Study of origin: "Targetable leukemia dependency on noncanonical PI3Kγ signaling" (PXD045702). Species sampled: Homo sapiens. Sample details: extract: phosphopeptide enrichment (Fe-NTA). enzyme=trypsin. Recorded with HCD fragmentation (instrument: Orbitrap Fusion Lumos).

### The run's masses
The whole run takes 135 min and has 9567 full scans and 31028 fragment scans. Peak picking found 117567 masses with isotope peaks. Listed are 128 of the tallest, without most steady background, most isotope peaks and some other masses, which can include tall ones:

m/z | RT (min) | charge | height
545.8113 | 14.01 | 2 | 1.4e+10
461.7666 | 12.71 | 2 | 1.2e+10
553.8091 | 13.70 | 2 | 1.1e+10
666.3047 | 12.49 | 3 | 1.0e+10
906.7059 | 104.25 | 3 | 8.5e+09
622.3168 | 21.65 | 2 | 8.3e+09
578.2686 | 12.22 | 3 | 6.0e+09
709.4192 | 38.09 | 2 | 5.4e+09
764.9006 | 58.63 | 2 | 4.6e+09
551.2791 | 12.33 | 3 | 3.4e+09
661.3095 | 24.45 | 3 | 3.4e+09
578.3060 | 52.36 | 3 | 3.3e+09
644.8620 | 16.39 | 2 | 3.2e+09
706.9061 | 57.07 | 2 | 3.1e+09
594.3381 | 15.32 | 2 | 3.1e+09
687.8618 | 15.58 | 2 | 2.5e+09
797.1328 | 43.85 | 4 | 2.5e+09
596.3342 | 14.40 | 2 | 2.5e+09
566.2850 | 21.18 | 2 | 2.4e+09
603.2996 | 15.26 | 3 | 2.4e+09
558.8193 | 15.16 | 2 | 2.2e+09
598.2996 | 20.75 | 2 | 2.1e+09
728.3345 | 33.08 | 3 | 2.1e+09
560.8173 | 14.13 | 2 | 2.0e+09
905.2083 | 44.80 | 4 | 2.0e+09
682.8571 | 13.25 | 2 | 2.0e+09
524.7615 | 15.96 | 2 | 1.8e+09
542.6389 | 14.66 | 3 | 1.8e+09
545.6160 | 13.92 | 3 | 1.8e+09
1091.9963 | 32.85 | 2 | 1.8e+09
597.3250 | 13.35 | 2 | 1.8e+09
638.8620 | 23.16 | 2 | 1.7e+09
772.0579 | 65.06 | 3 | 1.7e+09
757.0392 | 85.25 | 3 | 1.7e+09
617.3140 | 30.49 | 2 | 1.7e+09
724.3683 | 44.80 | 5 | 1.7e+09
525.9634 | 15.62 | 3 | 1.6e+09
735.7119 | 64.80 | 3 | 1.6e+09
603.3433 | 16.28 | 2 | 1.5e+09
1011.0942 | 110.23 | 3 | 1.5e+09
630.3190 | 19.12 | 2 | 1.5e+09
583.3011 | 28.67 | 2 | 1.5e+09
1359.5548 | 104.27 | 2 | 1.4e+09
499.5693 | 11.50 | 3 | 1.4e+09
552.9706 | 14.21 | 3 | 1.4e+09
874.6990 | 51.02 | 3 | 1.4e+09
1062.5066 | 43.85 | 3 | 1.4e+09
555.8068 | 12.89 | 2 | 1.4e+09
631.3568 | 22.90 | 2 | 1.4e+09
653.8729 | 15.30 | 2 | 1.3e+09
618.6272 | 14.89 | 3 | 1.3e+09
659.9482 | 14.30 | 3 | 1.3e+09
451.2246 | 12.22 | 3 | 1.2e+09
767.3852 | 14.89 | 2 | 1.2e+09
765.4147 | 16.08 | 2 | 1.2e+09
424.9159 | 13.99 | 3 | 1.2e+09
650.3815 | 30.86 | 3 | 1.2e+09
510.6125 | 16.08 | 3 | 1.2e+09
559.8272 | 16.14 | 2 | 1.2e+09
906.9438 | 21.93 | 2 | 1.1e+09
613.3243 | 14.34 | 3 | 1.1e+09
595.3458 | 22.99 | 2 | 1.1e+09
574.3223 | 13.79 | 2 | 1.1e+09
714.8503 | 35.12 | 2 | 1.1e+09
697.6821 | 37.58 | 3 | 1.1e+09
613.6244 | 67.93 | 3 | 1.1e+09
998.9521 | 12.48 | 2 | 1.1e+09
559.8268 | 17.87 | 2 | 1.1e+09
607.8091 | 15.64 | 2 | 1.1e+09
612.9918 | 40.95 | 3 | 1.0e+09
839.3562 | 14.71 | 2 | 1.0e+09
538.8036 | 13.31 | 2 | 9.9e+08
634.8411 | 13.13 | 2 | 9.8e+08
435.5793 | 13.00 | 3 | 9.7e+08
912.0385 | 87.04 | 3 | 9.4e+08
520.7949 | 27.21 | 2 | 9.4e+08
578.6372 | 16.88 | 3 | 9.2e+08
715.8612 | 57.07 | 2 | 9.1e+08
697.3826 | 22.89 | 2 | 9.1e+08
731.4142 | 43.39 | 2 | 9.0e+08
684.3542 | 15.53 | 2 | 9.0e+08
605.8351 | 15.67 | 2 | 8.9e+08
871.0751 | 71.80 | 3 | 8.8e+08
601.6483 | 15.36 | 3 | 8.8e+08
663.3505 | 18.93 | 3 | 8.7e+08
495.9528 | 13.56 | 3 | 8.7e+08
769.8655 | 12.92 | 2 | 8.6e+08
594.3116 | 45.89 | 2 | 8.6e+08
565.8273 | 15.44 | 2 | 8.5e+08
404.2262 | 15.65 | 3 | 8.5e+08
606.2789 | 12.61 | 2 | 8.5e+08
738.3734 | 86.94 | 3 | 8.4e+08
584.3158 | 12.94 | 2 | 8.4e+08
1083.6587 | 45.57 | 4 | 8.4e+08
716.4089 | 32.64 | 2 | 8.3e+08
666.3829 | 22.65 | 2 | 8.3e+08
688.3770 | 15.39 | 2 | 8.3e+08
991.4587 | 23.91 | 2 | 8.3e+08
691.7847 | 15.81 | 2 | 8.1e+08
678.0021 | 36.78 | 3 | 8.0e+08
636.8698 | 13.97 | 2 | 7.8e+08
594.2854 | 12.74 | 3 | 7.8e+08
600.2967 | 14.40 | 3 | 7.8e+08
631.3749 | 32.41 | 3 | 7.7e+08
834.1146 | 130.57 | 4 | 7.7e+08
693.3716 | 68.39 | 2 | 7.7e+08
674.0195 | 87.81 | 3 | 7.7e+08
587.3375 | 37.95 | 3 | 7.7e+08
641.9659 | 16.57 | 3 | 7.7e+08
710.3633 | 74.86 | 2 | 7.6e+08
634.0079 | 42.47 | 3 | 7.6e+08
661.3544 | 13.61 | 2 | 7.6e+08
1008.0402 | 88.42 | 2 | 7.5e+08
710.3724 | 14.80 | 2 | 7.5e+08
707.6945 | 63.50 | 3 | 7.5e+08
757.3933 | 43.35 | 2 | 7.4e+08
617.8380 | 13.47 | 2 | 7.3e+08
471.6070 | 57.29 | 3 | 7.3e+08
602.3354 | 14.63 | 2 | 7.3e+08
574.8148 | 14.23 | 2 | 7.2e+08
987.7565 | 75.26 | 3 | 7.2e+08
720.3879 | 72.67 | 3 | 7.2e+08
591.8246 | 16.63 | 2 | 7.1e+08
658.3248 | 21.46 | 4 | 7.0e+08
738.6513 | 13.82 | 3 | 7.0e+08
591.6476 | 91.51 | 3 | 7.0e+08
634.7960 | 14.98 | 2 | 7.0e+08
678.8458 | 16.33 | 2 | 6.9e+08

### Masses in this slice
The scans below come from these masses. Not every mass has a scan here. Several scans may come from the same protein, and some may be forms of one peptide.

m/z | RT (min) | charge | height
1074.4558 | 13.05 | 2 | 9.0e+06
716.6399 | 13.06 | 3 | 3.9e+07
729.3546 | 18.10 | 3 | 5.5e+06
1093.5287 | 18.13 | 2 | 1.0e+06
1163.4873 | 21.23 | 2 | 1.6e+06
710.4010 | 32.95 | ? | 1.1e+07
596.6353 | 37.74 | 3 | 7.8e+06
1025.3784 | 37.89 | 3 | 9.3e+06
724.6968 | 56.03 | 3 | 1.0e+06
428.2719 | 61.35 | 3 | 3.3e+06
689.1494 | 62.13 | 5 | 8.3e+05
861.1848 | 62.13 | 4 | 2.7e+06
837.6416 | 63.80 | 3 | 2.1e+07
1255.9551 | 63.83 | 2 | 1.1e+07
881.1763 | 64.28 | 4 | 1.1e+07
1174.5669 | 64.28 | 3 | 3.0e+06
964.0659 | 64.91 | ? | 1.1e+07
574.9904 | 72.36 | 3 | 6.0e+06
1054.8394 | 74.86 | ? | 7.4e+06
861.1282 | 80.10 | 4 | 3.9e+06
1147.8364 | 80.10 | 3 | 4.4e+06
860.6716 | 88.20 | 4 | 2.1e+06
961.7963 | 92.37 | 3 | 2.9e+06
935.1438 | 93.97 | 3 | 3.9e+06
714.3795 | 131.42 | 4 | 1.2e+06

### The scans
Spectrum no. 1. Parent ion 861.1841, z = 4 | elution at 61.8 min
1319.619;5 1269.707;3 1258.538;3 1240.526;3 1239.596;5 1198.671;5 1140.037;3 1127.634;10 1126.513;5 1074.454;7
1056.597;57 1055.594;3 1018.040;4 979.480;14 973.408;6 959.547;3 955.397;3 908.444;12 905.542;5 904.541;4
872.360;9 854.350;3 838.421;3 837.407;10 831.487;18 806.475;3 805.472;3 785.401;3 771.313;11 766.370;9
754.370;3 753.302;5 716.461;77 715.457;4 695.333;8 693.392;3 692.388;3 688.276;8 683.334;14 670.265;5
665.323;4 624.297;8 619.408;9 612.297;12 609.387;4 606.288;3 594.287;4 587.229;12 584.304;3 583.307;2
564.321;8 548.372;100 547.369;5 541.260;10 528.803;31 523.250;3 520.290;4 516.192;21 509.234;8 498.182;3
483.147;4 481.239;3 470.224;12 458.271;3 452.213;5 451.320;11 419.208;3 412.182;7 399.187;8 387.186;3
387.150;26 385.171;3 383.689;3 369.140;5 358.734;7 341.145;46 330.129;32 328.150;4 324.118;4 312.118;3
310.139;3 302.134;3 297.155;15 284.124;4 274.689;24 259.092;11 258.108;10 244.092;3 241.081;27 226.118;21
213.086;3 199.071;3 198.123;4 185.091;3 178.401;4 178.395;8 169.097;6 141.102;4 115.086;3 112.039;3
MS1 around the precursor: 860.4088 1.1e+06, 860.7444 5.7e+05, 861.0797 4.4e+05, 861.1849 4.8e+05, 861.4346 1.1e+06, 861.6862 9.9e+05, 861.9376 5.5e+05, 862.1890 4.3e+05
Labelled peaks: 451.32 y1 +K(tmtpro) | 548.37 y2 +P | 274.69 y2 2+ | 619.41 y3 +A | 716.46 y4 +P | 358.73 y4 2+ | 831.49 y5 +D | 959.55 y6 +Q | 1056.60 y7 +P | 528.80 y7 2+ | 1127.63 y8 +A | 564.32 y8 2+ | 1198.67 y9 +A | 1269.71 y10 +A | 1018.04 y18 2+ | 259.09 b2 +(ac)-SE | 330.13 b3 +A | 387.15 b4 +G | 516.19 b5 +E | 587.23 b6 +A | 688.28 b7 +T | 520.29 y7-NH3 2+ | 241.08 b2-H2O | 312.12 b3-H2O | 369.14 b4-H2O | 498.18 b5-H2O | 670.27 b7-H2O | 771.31 b8-H2O | 872.36 b9-H2O | 973.41 b10-H2O | 1074.45 b11-H2O | 302.13 a3 | 141.10 int. AP-CO | 169.10 int. AP | 185.09 int. DP-CO | 198.12 int. PQ-CO | 213.09 int. DP | 226.12 int. PQ | 244.09 int. QD | 258.11 int. EAG | 284.12 int. DPA | 297.16 int. PQA | 310.14 int. PTE-H2O | 328.15 int. PTE | 341.15 int. PQD | 399.19 int. APTE | 412.18 int. APQD | 470.22 int. PTEAA | 509.23 int. PQDPA | 541.26 int. PTEAAA | 606.29 int. PQDPAP | 624.30 int. PQAPTE
Best candidate: (ac)-SEAGEATTTTTTTLPQAPTEAAAAAPQDPAPK(tmtpro) (0.99)
Source protein: Y-box-binding protein 3 (YBX3, P16989)

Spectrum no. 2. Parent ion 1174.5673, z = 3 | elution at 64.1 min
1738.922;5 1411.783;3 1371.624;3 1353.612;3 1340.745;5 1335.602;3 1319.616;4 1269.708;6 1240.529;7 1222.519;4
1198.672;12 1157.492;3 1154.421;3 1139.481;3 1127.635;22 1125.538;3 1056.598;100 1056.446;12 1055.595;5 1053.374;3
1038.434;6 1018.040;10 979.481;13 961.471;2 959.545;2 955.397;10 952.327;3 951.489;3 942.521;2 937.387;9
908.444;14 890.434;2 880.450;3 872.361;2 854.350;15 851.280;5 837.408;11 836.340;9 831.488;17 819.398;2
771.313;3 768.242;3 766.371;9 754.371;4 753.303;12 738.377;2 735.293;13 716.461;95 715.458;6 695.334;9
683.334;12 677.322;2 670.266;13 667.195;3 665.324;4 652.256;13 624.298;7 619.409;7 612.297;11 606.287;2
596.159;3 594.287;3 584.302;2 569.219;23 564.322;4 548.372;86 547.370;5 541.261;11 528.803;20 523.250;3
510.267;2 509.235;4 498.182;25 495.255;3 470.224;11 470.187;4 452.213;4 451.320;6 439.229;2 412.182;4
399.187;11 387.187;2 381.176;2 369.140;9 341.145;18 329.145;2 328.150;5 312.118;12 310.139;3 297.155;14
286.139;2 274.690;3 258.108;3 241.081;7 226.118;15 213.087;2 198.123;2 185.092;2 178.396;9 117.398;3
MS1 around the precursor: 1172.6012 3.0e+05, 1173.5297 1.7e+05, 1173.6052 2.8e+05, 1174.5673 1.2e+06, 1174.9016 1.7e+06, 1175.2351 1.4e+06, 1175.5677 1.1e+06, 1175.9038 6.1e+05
Against scan 1, the neutral mass is about 79.97 Da heavier. Recurring here: scan 1's y6, y7, y7 2+, y8, y8 2+, y9, y10 and y18 2+. Shifted by that mass: scan 1's b5 to 596.16, b6 to 667.20, b7 to 768.24.
Labelled peaks: 451.32 y1 +K(tmtpro) | 548.37 y2 +P | 274.69 y2 2+ | 619.41 y3 +A | 716.46 y4 +P | 831.49 y5 +D | 959.55 y6 +Q | 1056.60 y7 +P | 528.80 y7 2+ | 1127.64 y8 +A | 564.32 y8 2+ | 1198.67 y9 +A | 1269.71 y10 +A | 1340.75 y11 +A | 1411.78 y12 +A | 1738.92 y15 +PTE | 1018.04 y18 2+ +PQA | 596.16 b5 | 667.20 b6 +A | 768.24 b7 +T | 942.52 y6-NH3 | 241.08 b2-H3PO4 | 312.12 b3-H3PO4 | 369.14 b4-H3PO4 | 498.18 b5-H3PO4 | 569.22 b6-H3PO4 | 670.27 b7-H3PO4 | 771.31 b8-H3PO4 | 851.28 b8-H2O | 872.36 b9-H3PO4 | 952.33 b9-H2O | 1053.37 b10-H2O | 1154.42 b11-H2O | 185.09 int. DP-CO | 198.12 int. PQ-CO | 213.09 int. DP | 226.12 int. PQ | 258.11 int. EAG | 297.16 int. PQA | 310.14 int. PTE-H2O | 328.15 int. PTE | 329.15 int. AGEA | 341.15 int. PQD | 381.18 int. DPAP | 399.19 int. APTE | 412.18 int. APQD | 470.22 int. PTEAA | 495.26 int. PQAPT | 509.24 int. PQDPA | 541.26 int. PTEAAA | 606.29 int. PQDPAP | 624.30 int. PQAPTE
Best candidate: (ac)-S(ph)EAGEATTTTTTTLPQAPTEAAAAAPQDPAPK(tmtpro) (0.99)
Source protein: Y-box-binding protein 3 (YBX3, P16989)

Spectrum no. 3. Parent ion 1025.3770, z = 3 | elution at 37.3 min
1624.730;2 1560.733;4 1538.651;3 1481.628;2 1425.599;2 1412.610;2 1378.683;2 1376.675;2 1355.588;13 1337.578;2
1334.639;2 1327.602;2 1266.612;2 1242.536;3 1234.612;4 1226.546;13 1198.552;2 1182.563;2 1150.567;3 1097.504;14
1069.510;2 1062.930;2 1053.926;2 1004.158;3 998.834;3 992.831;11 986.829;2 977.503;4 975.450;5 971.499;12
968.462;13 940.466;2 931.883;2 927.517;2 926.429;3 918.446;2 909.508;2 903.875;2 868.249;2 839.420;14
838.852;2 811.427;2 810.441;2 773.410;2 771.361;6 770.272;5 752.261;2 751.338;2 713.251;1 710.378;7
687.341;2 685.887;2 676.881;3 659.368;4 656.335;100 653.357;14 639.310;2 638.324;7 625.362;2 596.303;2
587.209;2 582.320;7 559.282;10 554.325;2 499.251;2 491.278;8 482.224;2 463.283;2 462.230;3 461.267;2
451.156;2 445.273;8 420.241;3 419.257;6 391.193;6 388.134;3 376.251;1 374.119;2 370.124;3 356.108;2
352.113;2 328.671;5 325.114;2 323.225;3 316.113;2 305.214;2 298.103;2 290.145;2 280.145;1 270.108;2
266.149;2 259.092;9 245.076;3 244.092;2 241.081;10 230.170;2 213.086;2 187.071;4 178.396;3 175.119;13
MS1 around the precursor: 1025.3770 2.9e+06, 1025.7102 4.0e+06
Labelled peaks: 175.12 y1 +R | 290.15 y2 +D | 391.19 y3 +T | 462.23 y4 +A | 559.28 y5 +P | 280.15 y5 2+ | 656.34 y6 +P | 328.67 y6 2+ | 771.36 y7 +D | 975.45 y9 +GF | 419.26 b1 +(tmtpro)-N | 582.32 b2 +Y | 653.36 b3 +A | 710.38 b4 +G | 839.42 b5 +E | 968.46 b6 +E | 1097.50 b7 +E | 1226.55 b8 +E | 1355.59 b9 +E | 1412.61 b10 +G | 638.32 y6-H2O | 639.31 y6-NH3 | 1337.58 b9-H2O | 1481.63 b11-H3PO4 | 1538.65 b12-H3PO4 | 554.33 a2 | 625.36 a3 | 811.43 a5 | 940.47 a6 | 1069.51 a7 | 1198.55 a8 | 1327.60 a9 | 187.07 int. GE | 213.09 int. DP | 241.08 int. EE-H2O | 259.09 int. EE | 266.15 int. PPA | 298.10 int. GEE-H2O | 316.11 int. GEE | 370.12 int. EEE-H2O | 388.13 int. EEE | 482.22 int. PPATD | 305.21 tag ion
Best candidate: (tmtpro)-NYAGEEEEEGS(ph)GS(ph)S(ph)EGFDPPATDR (0.98)
Source protein: Y-box-binding protein 3 (YBX3, P16989)

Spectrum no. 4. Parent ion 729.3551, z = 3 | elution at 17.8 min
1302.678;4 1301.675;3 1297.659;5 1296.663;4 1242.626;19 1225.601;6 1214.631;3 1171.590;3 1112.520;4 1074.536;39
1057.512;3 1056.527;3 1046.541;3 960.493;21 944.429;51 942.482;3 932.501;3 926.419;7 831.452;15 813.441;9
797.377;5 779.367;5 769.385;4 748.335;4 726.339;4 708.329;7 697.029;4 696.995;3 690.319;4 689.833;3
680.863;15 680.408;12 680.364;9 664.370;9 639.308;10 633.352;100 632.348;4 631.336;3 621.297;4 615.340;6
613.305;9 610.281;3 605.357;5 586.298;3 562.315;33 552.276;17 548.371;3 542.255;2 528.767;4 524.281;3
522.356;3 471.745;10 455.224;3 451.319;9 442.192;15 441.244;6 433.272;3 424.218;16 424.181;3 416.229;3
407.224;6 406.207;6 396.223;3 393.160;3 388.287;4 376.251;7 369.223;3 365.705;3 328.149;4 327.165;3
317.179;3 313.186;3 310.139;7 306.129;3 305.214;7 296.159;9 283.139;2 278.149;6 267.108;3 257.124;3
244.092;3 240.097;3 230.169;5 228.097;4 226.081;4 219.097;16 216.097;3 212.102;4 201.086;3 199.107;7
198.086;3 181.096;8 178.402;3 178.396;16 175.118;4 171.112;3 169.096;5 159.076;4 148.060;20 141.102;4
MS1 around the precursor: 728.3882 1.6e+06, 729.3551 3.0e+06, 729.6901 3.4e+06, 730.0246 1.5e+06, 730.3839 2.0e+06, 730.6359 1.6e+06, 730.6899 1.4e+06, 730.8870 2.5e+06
Labelled peaks: 148.06 y1 +E | 219.10 y2 +A | 306.13 y3 +S | 393.16 y4 +S | 944.43 y9 | 1112.52 y11 +PA | 542.26 y16 3+ | 376.25 b1 +(tmtpro)-A | 433.27 b2 +G | 562.32 b3 +E | 633.35 b4 +A | 831.45 b6 +PT | 960.49 b7 +E | 1074.54 b8 +N | 1171.59 b9 +P | 1242.63 b10 +A | 201.09 y2-H2O | 926.42 y9-H2O | 615.34 b4-H2O | 813.44 b6-H2O | 942.48 b7-H2O | 1056.53 b8-H2O | 1057.51 b8-NH3 | 1225.60 b10-NH3 | 605.36 a4 | 932.50 a7 | 1046.54 a8 | 1214.63 a10 | 141.10 int. AP-CO | 159.08 int. SA | 169.10 int. AP | 171.11 int. PT-CO | 181.10 int. PT-H2O | 198.09 int. QS-H2O | 199.11 int. PT | 212.10 int. NP | 216.10 int. QS | 226.08 int. EN-H2O | 244.09 int. EN | 257.12 int. QQ | 278.15 int. PPT-H2O | 283.14 int. NPA | 296.16 int. PPT | 310.14 int. PTE-H2O | 327.17 int. PTQ | 328.15 int. PTE | 424.22 int. PPTQ | 442.19 int. PTEN | 455.22 int. PTQQ | 552.28 int. PPTQQ | 610.28 int. PTENPA | 639.31 int. PPTQQS | 305.21 tag ion
Best candidate: (tmtpro)-AGEAPTENPAPPTQQSSAE (0.99)
Source protein: Y-box-binding protein 3 (YBX3, P16989)

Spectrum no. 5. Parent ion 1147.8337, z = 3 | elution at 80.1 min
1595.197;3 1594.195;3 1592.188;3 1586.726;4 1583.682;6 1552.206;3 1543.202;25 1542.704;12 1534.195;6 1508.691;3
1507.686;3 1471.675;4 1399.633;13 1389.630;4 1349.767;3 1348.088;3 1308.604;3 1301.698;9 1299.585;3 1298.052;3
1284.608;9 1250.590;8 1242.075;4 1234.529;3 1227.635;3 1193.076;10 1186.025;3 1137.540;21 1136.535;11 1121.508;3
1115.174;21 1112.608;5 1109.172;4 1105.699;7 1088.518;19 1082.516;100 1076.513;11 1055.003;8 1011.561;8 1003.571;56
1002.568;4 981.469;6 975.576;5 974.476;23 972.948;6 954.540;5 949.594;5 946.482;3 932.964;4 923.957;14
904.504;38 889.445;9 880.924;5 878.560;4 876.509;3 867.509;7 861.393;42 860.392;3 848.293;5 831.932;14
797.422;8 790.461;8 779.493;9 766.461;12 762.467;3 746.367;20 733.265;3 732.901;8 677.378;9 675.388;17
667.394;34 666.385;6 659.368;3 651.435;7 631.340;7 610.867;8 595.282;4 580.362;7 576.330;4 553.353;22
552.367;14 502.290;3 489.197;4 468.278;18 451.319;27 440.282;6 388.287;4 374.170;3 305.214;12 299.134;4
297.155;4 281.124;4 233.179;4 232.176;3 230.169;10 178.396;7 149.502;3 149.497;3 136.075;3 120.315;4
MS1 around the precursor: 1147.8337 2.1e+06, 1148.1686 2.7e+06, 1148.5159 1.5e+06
Labelled peaks: 451.32 y1 +K(tmtpro) | 552.37 y2 +T | 651.44 y3 +V | 779.49 y4 +Q | 878.56 y5 +V | 949.59 y6 +A | 1105.70 y7 +R | 553.35 y7 2+ | 610.87 y8 2+ +D | 1349.77 y9 +E | 675.39 y9 2+ | 732.90 y10 2+ +D | 797.42 y11 2+ +E | 880.92 y12 2+ +S(ph) | 468.28 b1 +(tmtpro)-Y | 631.34 b2 +Y | 746.37 b3 +D | 861.39 b4 +D | 974.48 b5 +I | 1137.54 b6 +Y | 1284.61 b7 +F | 1399.63 b8 +D | 762.47 y4-NH3 | 666.39 y9-H2O 2+ | 831.93 y12-H3PO4 2+ | 889.45 y13-H3PO4 2+ | 972.95 y14-H3PO4 2+ | 1242.08 y18-H3PO4 2+ | 1299.59 y19-H3PO4 2+ | 1583.68 b10-H3PO4 | 440.28 a1 | 946.48 a5 | 1115.17 p-H3PO4 3+ | 136.08 imm(Y) | 305.21 tag ion
Best candidate: (tmtpro)-YYDDIYFDS(ph)DS(ph)EDEDRAVQVTK(tmtpro) (0.99)
Source protein: E2F-associated phosphoprotein (EAPP, Q56P03)

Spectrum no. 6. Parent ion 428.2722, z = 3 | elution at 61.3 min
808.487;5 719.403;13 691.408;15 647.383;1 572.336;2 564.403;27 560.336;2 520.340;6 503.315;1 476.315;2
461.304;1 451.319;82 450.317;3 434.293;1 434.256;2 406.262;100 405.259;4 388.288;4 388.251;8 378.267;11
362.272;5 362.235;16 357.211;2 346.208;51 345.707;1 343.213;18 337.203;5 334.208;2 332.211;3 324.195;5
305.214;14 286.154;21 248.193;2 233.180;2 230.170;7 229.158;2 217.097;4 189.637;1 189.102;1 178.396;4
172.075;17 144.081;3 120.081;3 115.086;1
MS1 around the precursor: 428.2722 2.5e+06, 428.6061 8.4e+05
Labelled peaks: -
Best candidate: unassigned

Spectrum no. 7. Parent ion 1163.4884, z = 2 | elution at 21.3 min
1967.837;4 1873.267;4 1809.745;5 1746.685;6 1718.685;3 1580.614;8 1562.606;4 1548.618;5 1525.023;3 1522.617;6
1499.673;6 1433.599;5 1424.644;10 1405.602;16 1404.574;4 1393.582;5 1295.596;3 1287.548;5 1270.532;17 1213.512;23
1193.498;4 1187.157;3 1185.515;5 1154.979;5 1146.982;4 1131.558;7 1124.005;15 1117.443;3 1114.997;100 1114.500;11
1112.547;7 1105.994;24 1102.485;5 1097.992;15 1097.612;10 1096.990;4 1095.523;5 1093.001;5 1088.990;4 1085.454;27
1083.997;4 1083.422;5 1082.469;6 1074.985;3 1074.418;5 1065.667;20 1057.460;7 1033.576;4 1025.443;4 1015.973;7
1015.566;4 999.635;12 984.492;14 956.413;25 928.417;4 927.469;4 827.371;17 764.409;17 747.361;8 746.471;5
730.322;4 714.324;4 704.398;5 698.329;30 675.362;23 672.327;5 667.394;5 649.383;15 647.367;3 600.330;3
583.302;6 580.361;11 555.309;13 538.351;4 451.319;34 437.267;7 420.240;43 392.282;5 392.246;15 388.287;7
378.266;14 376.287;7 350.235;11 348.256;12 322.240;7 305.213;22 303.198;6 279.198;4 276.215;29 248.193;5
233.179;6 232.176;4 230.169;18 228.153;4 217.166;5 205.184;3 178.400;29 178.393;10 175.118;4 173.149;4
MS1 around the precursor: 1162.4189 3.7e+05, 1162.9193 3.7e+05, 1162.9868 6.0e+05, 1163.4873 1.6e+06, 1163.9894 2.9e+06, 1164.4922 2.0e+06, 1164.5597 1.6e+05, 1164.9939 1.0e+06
Labelled peaks: -
Best candidate: not identified

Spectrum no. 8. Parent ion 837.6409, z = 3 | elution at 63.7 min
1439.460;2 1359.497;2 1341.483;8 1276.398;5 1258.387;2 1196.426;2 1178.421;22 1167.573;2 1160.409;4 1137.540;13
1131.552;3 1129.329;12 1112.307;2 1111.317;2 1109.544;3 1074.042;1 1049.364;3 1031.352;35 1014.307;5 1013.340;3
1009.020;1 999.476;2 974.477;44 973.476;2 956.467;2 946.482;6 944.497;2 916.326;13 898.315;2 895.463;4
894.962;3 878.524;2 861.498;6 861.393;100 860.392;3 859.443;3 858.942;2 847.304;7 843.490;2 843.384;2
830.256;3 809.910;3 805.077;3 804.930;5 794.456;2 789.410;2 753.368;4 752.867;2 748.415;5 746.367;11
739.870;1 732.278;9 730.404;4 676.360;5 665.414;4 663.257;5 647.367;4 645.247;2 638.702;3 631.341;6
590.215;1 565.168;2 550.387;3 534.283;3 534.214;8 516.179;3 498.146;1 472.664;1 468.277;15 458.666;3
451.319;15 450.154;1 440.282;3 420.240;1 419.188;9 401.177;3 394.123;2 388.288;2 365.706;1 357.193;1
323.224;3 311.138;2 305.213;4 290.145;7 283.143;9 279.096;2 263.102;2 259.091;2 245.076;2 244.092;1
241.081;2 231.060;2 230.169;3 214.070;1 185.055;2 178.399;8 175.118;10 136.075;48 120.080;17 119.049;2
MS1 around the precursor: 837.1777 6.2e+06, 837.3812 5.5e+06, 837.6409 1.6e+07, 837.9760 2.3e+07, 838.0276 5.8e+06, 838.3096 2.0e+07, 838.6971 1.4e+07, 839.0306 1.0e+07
Against scan 5, this peptide measures about 930.58 Da lighter. Shared peaks include that scan's b1, b2, b3, b4, b5 and b6. Shifted by that mass: scan 5's y7 to 175.12 (y1 here), y9 to 419.19 (y3 here).
Labelled peaks: 175.12 y1 +R | 290.15 y2 +D | 419.19 y3 +E | 534.21 y4 +D | 663.26 y5 +E | 830.26 y6 +S(ph) | 468.28 b1 +(tmtpro)-Y | 631.34 b2 +Y | 746.37 b3 +D | 861.39 b4 +D | 974.48 b5 +I | 1137.54 b6 +Y | 401.18 y3-H2O | 645.25 y5-H2O | 732.28 y6-H3PO4 | 847.30 y7-H3PO4 | 1014.31 y8-H3PO4 | 1129.33 y9-H3PO4 | 565.17 y9-H3PO4 2+ | 1276.40 y10-H3PO4 | 638.70 y10-H3PO4 2+ | 1439.46 y11-H3PO4 | 843.38 b4-H2O | 956.47 b5-H2O | 440.28 a1 | 946.48 a5 | 1109.54 a6 | 231.06 int. DD | 245.08 int. ED | 263.10 int. FD | 279.10 int. YD | 283.14 int. YF-CO | 311.14 int. YF | 394.12 int. YDD | 120.08 imm(F) | 136.08 imm(Y) | 305.21 tag ion
Best candidate: (tmtpro)-YYDDIYFDS(ph)DS(ph)EDEDR (0.99)
Source protein: E2F-associated phosphoprotein (EAPP, Q56P03)

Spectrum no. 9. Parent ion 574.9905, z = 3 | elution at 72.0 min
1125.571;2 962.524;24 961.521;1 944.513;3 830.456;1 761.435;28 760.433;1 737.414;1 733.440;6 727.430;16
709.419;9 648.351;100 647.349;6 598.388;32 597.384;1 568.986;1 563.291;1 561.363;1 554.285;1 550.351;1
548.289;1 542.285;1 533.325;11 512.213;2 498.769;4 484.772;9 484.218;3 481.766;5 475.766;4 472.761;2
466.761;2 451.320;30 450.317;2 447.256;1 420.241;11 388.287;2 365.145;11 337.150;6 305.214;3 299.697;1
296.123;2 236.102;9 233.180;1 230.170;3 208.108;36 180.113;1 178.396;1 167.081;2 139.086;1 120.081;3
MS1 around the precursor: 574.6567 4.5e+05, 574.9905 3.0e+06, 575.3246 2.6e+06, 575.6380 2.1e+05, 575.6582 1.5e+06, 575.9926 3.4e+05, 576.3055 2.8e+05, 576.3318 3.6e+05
Labelled peaks: -
Best candidate: not identified

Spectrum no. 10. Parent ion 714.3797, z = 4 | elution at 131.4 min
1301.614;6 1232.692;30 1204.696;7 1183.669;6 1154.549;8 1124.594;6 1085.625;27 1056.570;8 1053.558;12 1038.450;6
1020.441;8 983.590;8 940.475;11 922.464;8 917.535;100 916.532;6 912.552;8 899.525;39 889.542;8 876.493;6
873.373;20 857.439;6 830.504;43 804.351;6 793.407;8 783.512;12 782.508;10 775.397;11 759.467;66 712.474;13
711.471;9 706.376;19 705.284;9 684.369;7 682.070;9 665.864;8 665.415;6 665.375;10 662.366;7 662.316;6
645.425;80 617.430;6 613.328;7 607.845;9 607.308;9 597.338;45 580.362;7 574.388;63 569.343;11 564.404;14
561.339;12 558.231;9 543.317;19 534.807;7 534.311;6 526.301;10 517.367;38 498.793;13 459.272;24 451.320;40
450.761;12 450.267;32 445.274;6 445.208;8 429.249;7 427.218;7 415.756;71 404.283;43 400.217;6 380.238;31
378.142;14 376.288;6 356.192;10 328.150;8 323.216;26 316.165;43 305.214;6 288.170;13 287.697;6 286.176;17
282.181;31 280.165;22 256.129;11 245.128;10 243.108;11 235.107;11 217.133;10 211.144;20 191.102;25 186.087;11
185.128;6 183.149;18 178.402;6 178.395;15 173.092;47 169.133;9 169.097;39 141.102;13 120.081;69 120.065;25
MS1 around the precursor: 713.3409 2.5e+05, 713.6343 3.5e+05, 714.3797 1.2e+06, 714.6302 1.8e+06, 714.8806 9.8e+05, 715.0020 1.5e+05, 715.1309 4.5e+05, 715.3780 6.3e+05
Labelled peaks: 120.07 y1 +T | 191.10 y2 +A | 404.28 b1 +(tmtpro)-V | 517.37 b2 +L | 574.39 b3 +G | 645.43 b4 +A | 759.47 b5 +N | 830.50 b6 +A | 917.54 b7 +S | 1085.63 b9 +PA | 1232.69 b10 +F | 173.09 y2-H2O | 286.18 y3-H2O | 899.53 b7-H2O | 376.29 a1 | 617.43 a4 | 889.54 a7 | 1204.70 a10 | 243.11 int. GAN | 256.13 int. ASP | 282.18 int. PLA | 316.17 int. PAF | 328.15 int. PTE | 356.19 int. LGAN | 427.22 int. PTEV | 429.25 int. AFPL | 526.30 int. PAFPL | 597.34 int. PAFPLA | 120.08 imm(F) | 305.21 tag ion
Best candidate: (tmtpro)-VLGANASPAFPLAPVTPTEVS(ph)FLAT (0.35); else (tmtpro)-VLGANASPAFPLAPVT(ph)PTEVSFLAT (0.35); else (tmtpro)-VLGANASPAFPLAPVTPT(ph)EVSFLAT (0.15)
The fragments leave the site open.
Source protein: Coiled-coil domain-containing protein 69 (CCDC69, A6NI79)

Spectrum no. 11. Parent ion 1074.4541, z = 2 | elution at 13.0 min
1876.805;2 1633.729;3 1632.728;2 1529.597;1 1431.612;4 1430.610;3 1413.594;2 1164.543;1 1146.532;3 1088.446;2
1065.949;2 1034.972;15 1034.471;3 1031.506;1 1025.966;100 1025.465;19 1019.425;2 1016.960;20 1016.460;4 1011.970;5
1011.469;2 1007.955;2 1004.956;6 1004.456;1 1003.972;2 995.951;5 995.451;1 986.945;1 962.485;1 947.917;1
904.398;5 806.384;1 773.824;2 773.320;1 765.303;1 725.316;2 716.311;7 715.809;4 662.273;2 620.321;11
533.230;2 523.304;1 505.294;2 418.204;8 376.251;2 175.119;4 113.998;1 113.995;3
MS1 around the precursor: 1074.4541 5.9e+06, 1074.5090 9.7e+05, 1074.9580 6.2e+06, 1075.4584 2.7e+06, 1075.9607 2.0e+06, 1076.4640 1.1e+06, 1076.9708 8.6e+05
Labelled peaks: 175.12 y1 +R | 418.20 y3 +NE | 533.23 y4 +D | 662.27 y5 +E | 904.40 y7 +LE | 1019.43 y8 +D | 376.25 b1 +(tmtpro)-A | 505.29 b2 +E | 620.32 b3 +N(deam) | 806.38 b5 +GE | 962.49 b6 +R | 1088.45 y9-H3PO4 | 1430.61 y12-H3PO4 | 715.81 y12-H3PO4 2+ | 1031.51 b7-H3PO4 | 1146.53 b8-H3PO4 | 1632.73 b12-H3PO4 | 1025.47 p-H3PO4 2+ | 1065.95 p-NH3 2+ | 716.31 y12-H3PO4 2+ isotope | 1431.61 y12-H3PO4 isotope | 1633.73 b12-H3PO4 isotope
Best candidate: (tmtpro)-AEN(deam)GERS(ph)DLEEDNER (0.90)
Source protein: Zinc finger CCCH domain-containing protein 15 (ZC3H15, Q8WU90)

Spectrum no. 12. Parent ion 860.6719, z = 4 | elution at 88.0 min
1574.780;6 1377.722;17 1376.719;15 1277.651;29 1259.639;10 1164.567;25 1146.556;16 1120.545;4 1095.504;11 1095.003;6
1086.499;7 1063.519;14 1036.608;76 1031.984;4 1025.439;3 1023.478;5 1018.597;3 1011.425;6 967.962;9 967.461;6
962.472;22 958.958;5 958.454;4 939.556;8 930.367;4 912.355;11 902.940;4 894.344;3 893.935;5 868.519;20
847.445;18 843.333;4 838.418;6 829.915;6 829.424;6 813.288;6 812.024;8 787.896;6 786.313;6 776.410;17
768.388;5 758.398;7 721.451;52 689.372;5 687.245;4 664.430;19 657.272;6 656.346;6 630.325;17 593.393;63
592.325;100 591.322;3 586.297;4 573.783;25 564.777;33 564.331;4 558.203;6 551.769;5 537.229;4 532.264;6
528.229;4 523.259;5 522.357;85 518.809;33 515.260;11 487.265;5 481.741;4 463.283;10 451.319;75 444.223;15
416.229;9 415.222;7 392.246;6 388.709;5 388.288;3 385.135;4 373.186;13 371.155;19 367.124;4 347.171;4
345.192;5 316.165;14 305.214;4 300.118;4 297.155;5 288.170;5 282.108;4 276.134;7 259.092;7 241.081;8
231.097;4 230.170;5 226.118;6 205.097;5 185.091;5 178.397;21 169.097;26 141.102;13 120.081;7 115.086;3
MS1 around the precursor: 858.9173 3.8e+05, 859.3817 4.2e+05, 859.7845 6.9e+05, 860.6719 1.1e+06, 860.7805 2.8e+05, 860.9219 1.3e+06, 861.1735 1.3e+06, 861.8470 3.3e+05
Labelled peaks: -
Best candidate: no reliable match

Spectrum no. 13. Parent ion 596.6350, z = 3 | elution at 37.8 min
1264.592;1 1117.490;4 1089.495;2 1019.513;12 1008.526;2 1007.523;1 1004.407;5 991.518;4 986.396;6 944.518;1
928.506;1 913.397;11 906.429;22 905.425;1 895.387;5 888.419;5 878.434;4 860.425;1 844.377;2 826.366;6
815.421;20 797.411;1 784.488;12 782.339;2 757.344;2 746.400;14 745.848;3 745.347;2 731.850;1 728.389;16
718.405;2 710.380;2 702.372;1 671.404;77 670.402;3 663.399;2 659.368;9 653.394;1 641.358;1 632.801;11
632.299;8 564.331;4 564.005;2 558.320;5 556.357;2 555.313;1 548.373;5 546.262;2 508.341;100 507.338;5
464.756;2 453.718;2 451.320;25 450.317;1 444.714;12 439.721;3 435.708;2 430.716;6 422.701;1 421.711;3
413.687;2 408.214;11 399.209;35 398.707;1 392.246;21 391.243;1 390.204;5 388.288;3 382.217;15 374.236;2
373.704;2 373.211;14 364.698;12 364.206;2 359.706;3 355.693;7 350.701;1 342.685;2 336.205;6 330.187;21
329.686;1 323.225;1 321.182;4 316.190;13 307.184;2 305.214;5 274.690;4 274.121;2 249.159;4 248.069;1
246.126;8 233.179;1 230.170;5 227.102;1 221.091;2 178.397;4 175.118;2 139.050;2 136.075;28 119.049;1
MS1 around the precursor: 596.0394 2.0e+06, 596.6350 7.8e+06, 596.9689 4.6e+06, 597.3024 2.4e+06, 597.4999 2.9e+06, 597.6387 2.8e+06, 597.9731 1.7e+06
Labelled peaks: 451.32 y1 +K(tmtpro) | 508.34 y2 +G | 671.40 y3 +Y | 336.21 y3 2+ | 784.49 y4 +L | 944.52 y5 +C(cam) | 392.25 b1 +(tmtpro)-S | 757.34 b4 +PS(ph)T | 844.38 b5 +S | 1004.41 b6 +C(cam) | 1117.49 b7 +L | 653.39 y3-H2O | 558.32 b3-H3PO4 | 659.37 b4-H3PO4 | 746.40 b5-H3PO4 | 826.37 b5-H2O | 906.43 b6-H3PO4 | 986.40 b6-H2O | 1019.51 b7-H3PO4 | 1089.50 a7 | 221.09 int. YG | 246.13 int. C(cam)L-CO | 248.07 int. SC(cam) | 274.12 int. C(cam)L | 136.08 imm(Y) | 305.21 tag ion
Best candidate: (tmtpro)-SPS(ph)TSC(cam)LYGK(tmtpro) (0.90)
Source protein: PH domain leucine-rich repeat-containing protein phosphatase 2 (PHLPP2, Q6ZVD8)

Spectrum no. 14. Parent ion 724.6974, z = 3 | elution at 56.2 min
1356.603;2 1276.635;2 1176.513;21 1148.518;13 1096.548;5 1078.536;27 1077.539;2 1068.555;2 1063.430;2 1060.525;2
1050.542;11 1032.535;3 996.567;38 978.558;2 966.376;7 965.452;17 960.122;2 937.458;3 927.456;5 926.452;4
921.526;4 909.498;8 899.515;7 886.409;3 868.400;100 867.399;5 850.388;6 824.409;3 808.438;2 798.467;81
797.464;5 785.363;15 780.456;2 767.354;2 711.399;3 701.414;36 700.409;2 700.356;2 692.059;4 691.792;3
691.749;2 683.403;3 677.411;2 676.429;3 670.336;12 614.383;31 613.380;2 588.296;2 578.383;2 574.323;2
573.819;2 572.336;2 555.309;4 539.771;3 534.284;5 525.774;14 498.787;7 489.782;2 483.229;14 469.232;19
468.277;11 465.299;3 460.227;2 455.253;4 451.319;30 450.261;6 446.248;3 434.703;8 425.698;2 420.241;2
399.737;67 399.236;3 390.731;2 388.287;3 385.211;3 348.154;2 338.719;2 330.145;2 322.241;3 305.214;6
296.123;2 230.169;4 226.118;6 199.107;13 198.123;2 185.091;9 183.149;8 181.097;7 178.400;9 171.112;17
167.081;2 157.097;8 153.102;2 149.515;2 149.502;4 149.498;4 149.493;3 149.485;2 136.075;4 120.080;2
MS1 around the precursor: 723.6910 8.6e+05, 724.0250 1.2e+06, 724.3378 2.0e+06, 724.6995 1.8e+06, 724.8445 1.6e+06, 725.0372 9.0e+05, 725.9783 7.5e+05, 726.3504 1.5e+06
Labelled peaks: 451.32 y1 +K(tmtpro) | 614.38 y2 +Y | 701.41 y3 +S | 798.47 y4 +P | 399.74 y4 2+ | 899.52 y5 +T | 450.26 y5 2+ | 996.57 y6 +P | 498.79 y6 2+ | 468.28 b1 +(tmtpro)-Y | 555.31 b2 +S | 670.34 b3 +D | 785.36 b4 +D | 966.38 b5 +T(ph) | 1063.43 b6 +P | 1176.51 b7 +L | 683.40 y3-H2O | 780.46 y4-H2O | 390.73 y4-H2O 2+ | 978.56 y6-H2O | 489.78 y6-H2O 2+ | 767.35 b4-H2O | 868.40 b5-H3PO4 | 965.45 b6-H3PO4 | 1078.54 b7-H3PO4 | 1276.64 b9-H3PO4 | 1356.60 b9-H2O | 1148.52 a7 | 157.10 int. PS-CO | 167.08 int. PS-H2O | 171.11 int. PT-CO | 181.10 int. PT-H2O | 185.09 int. PS | 199.11 int. PT | 330.15 int. PSY-H2O | 348.15 int. PSY | 136.08 imm(Y) | 305.21 tag ion
Best candidate: (tmtpro)-YSDDT(ph)PLPTPSYK(tmtpro) (0.99)
Source protein: Pre-mRNA-splicing factor ATP-dependent RNA helicase PRP16 (DHX38, Q92620)

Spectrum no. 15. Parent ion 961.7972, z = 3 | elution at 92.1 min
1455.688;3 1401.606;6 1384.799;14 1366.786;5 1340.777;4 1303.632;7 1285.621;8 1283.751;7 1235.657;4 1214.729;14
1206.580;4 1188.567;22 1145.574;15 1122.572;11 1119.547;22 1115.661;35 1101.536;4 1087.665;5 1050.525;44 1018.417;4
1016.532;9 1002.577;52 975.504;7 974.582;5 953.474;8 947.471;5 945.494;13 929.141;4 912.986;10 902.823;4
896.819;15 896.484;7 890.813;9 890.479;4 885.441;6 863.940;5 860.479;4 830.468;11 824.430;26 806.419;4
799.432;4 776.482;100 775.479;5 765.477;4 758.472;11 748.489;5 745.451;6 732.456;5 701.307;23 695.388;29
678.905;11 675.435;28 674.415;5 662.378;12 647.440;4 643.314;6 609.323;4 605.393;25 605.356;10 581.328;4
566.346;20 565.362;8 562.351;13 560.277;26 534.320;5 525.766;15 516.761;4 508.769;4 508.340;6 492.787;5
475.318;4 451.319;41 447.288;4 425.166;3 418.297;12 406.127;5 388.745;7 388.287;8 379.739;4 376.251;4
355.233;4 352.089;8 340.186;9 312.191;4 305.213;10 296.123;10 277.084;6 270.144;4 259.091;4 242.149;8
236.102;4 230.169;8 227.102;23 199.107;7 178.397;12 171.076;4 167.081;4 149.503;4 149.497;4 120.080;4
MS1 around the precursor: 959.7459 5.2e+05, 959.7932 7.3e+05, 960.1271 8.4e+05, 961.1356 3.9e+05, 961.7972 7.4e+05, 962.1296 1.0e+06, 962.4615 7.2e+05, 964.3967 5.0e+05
Labelled peaks: 451.32 y1 +K(tmtpro) | 566.35 y2 +D | 695.39 y3 +E | 824.43 y4 +E | 953.47 y5 +E | 1050.53 y6 +P | 525.77 y6 2+ | 1401.61 y9 +PSS(ph) | 701.31 y9 2+ | 418.30 b1 +(tmtpro)-L | 475.32 b2 +G | 562.35 b3 +S | 675.44 b4 +L | 776.48 b5 +T | 1002.58 b7 +PE | 1115.66 b8 +I | 1214.73 b9 +V | 806.42 y4-H2O | 516.76 y6-H2O 2+ | 1119.55 y7-H3PO4 | 560.28 y7-H3PO4 2+ | 1206.58 y8-H3PO4 | 1303.63 y9-H3PO4 | 758.47 b5-H2O | 1283.75 b10-H2O | 1384.80 b11-H3PO4 | 647.44 a4 | 748.49 a5 | 974.58 a7 | 1087.67 a8 | 929.14 p-H3PO4 3+ | 199.11 int. TP | 227.10 int. PE | 259.09 int. EE | 312.19 int. LTP | 340.19 int. PEI | 352.09 int. PSS(ph) | 305.21 tag ion
Best candidate: (tmtpro)-LGSLTPEIVST(ph)PSS(ph)PEEEDK(tmtpro) (0.55); else (tmtpro)-LGSLTPEIVS(ph)TPSS(ph)PEEEDK(tmtpro) (0.45)
The fragments leave the site open.
Source protein: UBX domain-containing protein 2B (UBXN2B, Q14CS0)

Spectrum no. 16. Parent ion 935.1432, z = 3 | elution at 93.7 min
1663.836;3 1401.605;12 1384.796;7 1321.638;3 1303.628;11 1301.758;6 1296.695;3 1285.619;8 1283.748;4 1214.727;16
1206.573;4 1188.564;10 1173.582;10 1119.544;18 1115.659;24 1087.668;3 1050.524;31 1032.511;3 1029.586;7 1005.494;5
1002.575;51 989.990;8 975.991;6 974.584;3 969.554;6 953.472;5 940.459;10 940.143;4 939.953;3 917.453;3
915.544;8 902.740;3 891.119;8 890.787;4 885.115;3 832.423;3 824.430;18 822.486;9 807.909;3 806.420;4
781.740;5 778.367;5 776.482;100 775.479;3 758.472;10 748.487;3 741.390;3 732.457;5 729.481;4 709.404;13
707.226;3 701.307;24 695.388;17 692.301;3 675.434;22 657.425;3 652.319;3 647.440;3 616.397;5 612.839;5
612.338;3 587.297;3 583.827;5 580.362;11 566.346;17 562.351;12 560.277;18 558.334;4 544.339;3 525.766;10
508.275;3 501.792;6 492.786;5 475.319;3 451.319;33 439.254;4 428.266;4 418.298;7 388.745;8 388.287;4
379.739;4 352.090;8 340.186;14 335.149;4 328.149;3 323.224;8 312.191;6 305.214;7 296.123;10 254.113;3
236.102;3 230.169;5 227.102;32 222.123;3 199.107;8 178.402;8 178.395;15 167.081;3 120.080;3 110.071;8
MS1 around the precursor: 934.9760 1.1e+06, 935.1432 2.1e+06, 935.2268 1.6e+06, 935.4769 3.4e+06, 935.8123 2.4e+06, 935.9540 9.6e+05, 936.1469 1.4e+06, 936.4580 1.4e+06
Labelled peaks: 451.32 y1 +K(tmtpro) | 566.35 y2 +D | 695.39 y3 +E | 824.43 y4 +E | 953.47 y5 +E | 1050.52 y6 +P | 525.77 y6 2+ | 1401.61 y9 +PSS(ph) | 701.31 y9 2+ | 418.30 b1 +(tmtpro)-L | 475.32 b2 +G | 562.35 b3 +S | 675.43 b4 +L | 776.48 b5 +T | 1002.58 b7 +PE | 1115.66 b8 +I | 1214.73 b9 +V | 1301.76 b10 +S | 806.42 y4-H2O | 1032.51 y6-H2O | 1119.54 y7-H3PO4 | 560.28 y7-H3PO4 2+ | 1206.57 y8-H3PO4 | 1303.63 y9-H3PO4 | 652.32 y9-H3PO4 2+ | 692.30 y9-H2O 2+ | 544.34 b3-H2O | 657.43 b4-H2O | 758.47 b5-H2O | 1283.75 b10-H2O | 1384.80 b11-H2O | 647.44 a4 | 748.49 a5 | 974.58 a7 | 1087.67 a8 | 199.11 int. TP | 227.10 int. PE | 312.19 int. LTP | 328.15 int. TPE | 340.19 int. PEI | 352.09 int. PSS(ph) | 439.25 int. PEIV | 707.23 int. PSS(ph)PEE | 305.21 tag ion
Best candidate: (tmtpro)-LGSLTPEIVSTPSS(ph)PEEEDK(tmtpro) (0.90); else (tmtpro)-LGSLTPEIVSTPS(ph)SPEEEDK(tmtpro) (0.05)
The fragments leave the site open.
Source protein: UBX domain-containing protein 2B (UBXN2B, Q14CS0)

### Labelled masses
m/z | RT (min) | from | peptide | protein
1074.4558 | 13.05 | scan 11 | (tmtpro)-AEN(deam)GERS(ph)DLEEDNER | ZC3H15
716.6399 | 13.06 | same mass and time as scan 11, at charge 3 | (tmtpro)-AEN(deam)GERS(ph)DLEEDNER | ZC3H15
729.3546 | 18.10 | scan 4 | (tmtpro)-AGEAPTENPAPPTQQSSAE | YBX3
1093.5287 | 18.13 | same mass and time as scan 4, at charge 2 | (tmtpro)-AGEAPTENPAPPTQQSSAE | YBX3
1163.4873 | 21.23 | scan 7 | unassigned | -
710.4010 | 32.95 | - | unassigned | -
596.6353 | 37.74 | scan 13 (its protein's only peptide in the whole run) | (tmtpro)-SPS(ph)TSC(cam)LYGK(tmtpro) | PHLPP2 (rests on one peptide)
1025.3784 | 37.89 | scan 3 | (tmtpro)-NYAGEEEEEGS(ph)GS(ph)S(ph)EGFDPPATDR | YBX3
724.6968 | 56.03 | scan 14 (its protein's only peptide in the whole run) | (tmtpro)-YSDDT(ph)PLPTPSYK(tmtpro) | DHX38 (rests on one peptide)
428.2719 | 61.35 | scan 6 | unassigned | -
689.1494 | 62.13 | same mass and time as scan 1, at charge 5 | (ac)-SEAGEATTTTTTTLPQAPTEAAAAAPQDPAPK(tmtpro) | YBX3
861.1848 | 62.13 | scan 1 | (ac)-SEAGEATTTTTTTLPQAPTEAAAAAPQDPAPK(tmtpro) | YBX3
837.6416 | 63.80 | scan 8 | (tmtpro)-YYDDIYFDS(ph)DS(ph)EDEDR | EAPP
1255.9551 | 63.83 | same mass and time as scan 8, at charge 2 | (tmtpro)-YYDDIYFDS(ph)DS(ph)EDEDR | EAPP
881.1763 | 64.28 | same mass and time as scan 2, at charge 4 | (ac)-S(ph)EAGEATTTTTTTLPQAPTEAAAAAPQDPAPK(tmtpro) | YBX3
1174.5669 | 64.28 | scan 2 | (ac)-S(ph)EAGEATTTTTTTLPQAPTEAAAAAPQDPAPK(tmtpro) | YBX3
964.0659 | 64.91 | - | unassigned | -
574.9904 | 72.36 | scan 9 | unassigned | -
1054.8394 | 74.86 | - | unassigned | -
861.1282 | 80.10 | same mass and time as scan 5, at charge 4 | (tmtpro)-YYDDIYFDS(ph)DS(ph)EDEDRAVQVTK(tmtpro) | EAPP
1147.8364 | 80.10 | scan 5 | (tmtpro)-YYDDIYFDS(ph)DS(ph)EDEDRAVQVTK(tmtpro) | EAPP
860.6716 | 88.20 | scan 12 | unassigned | -
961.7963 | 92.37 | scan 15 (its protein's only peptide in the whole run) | (tmtpro)-LGSLTPEIVST(ph)PSS(ph)PEEEDK(tmtpro) (site uncertain) | UBXN2B (rests on one peptide)
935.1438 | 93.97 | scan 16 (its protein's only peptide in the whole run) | (tmtpro)-LGSLTPEIVSTPSS(ph)PEEEDK(tmtpro) (site uncertain) | UBXN2B (rests on one peptide)
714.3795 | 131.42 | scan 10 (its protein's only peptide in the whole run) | (tmtpro)-VLGANASPAFPLAPVTPTEVS(ph)FLAT (site uncertain) | CCDC69 (rests on one peptide)

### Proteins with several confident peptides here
- Scans 1, 2, 3 and 4: 3 peptides of Y-box-binding protein 3 (YBX3, P16989). These scans cover residues 2-33, 191-214 and 354-372 of its 372 residues.
- Scans 5 and 8: 2 peptides of E2F-associated phosphoprotein (EAPP, Q56P03). These scans cover residues 101-122 of its 285 residues.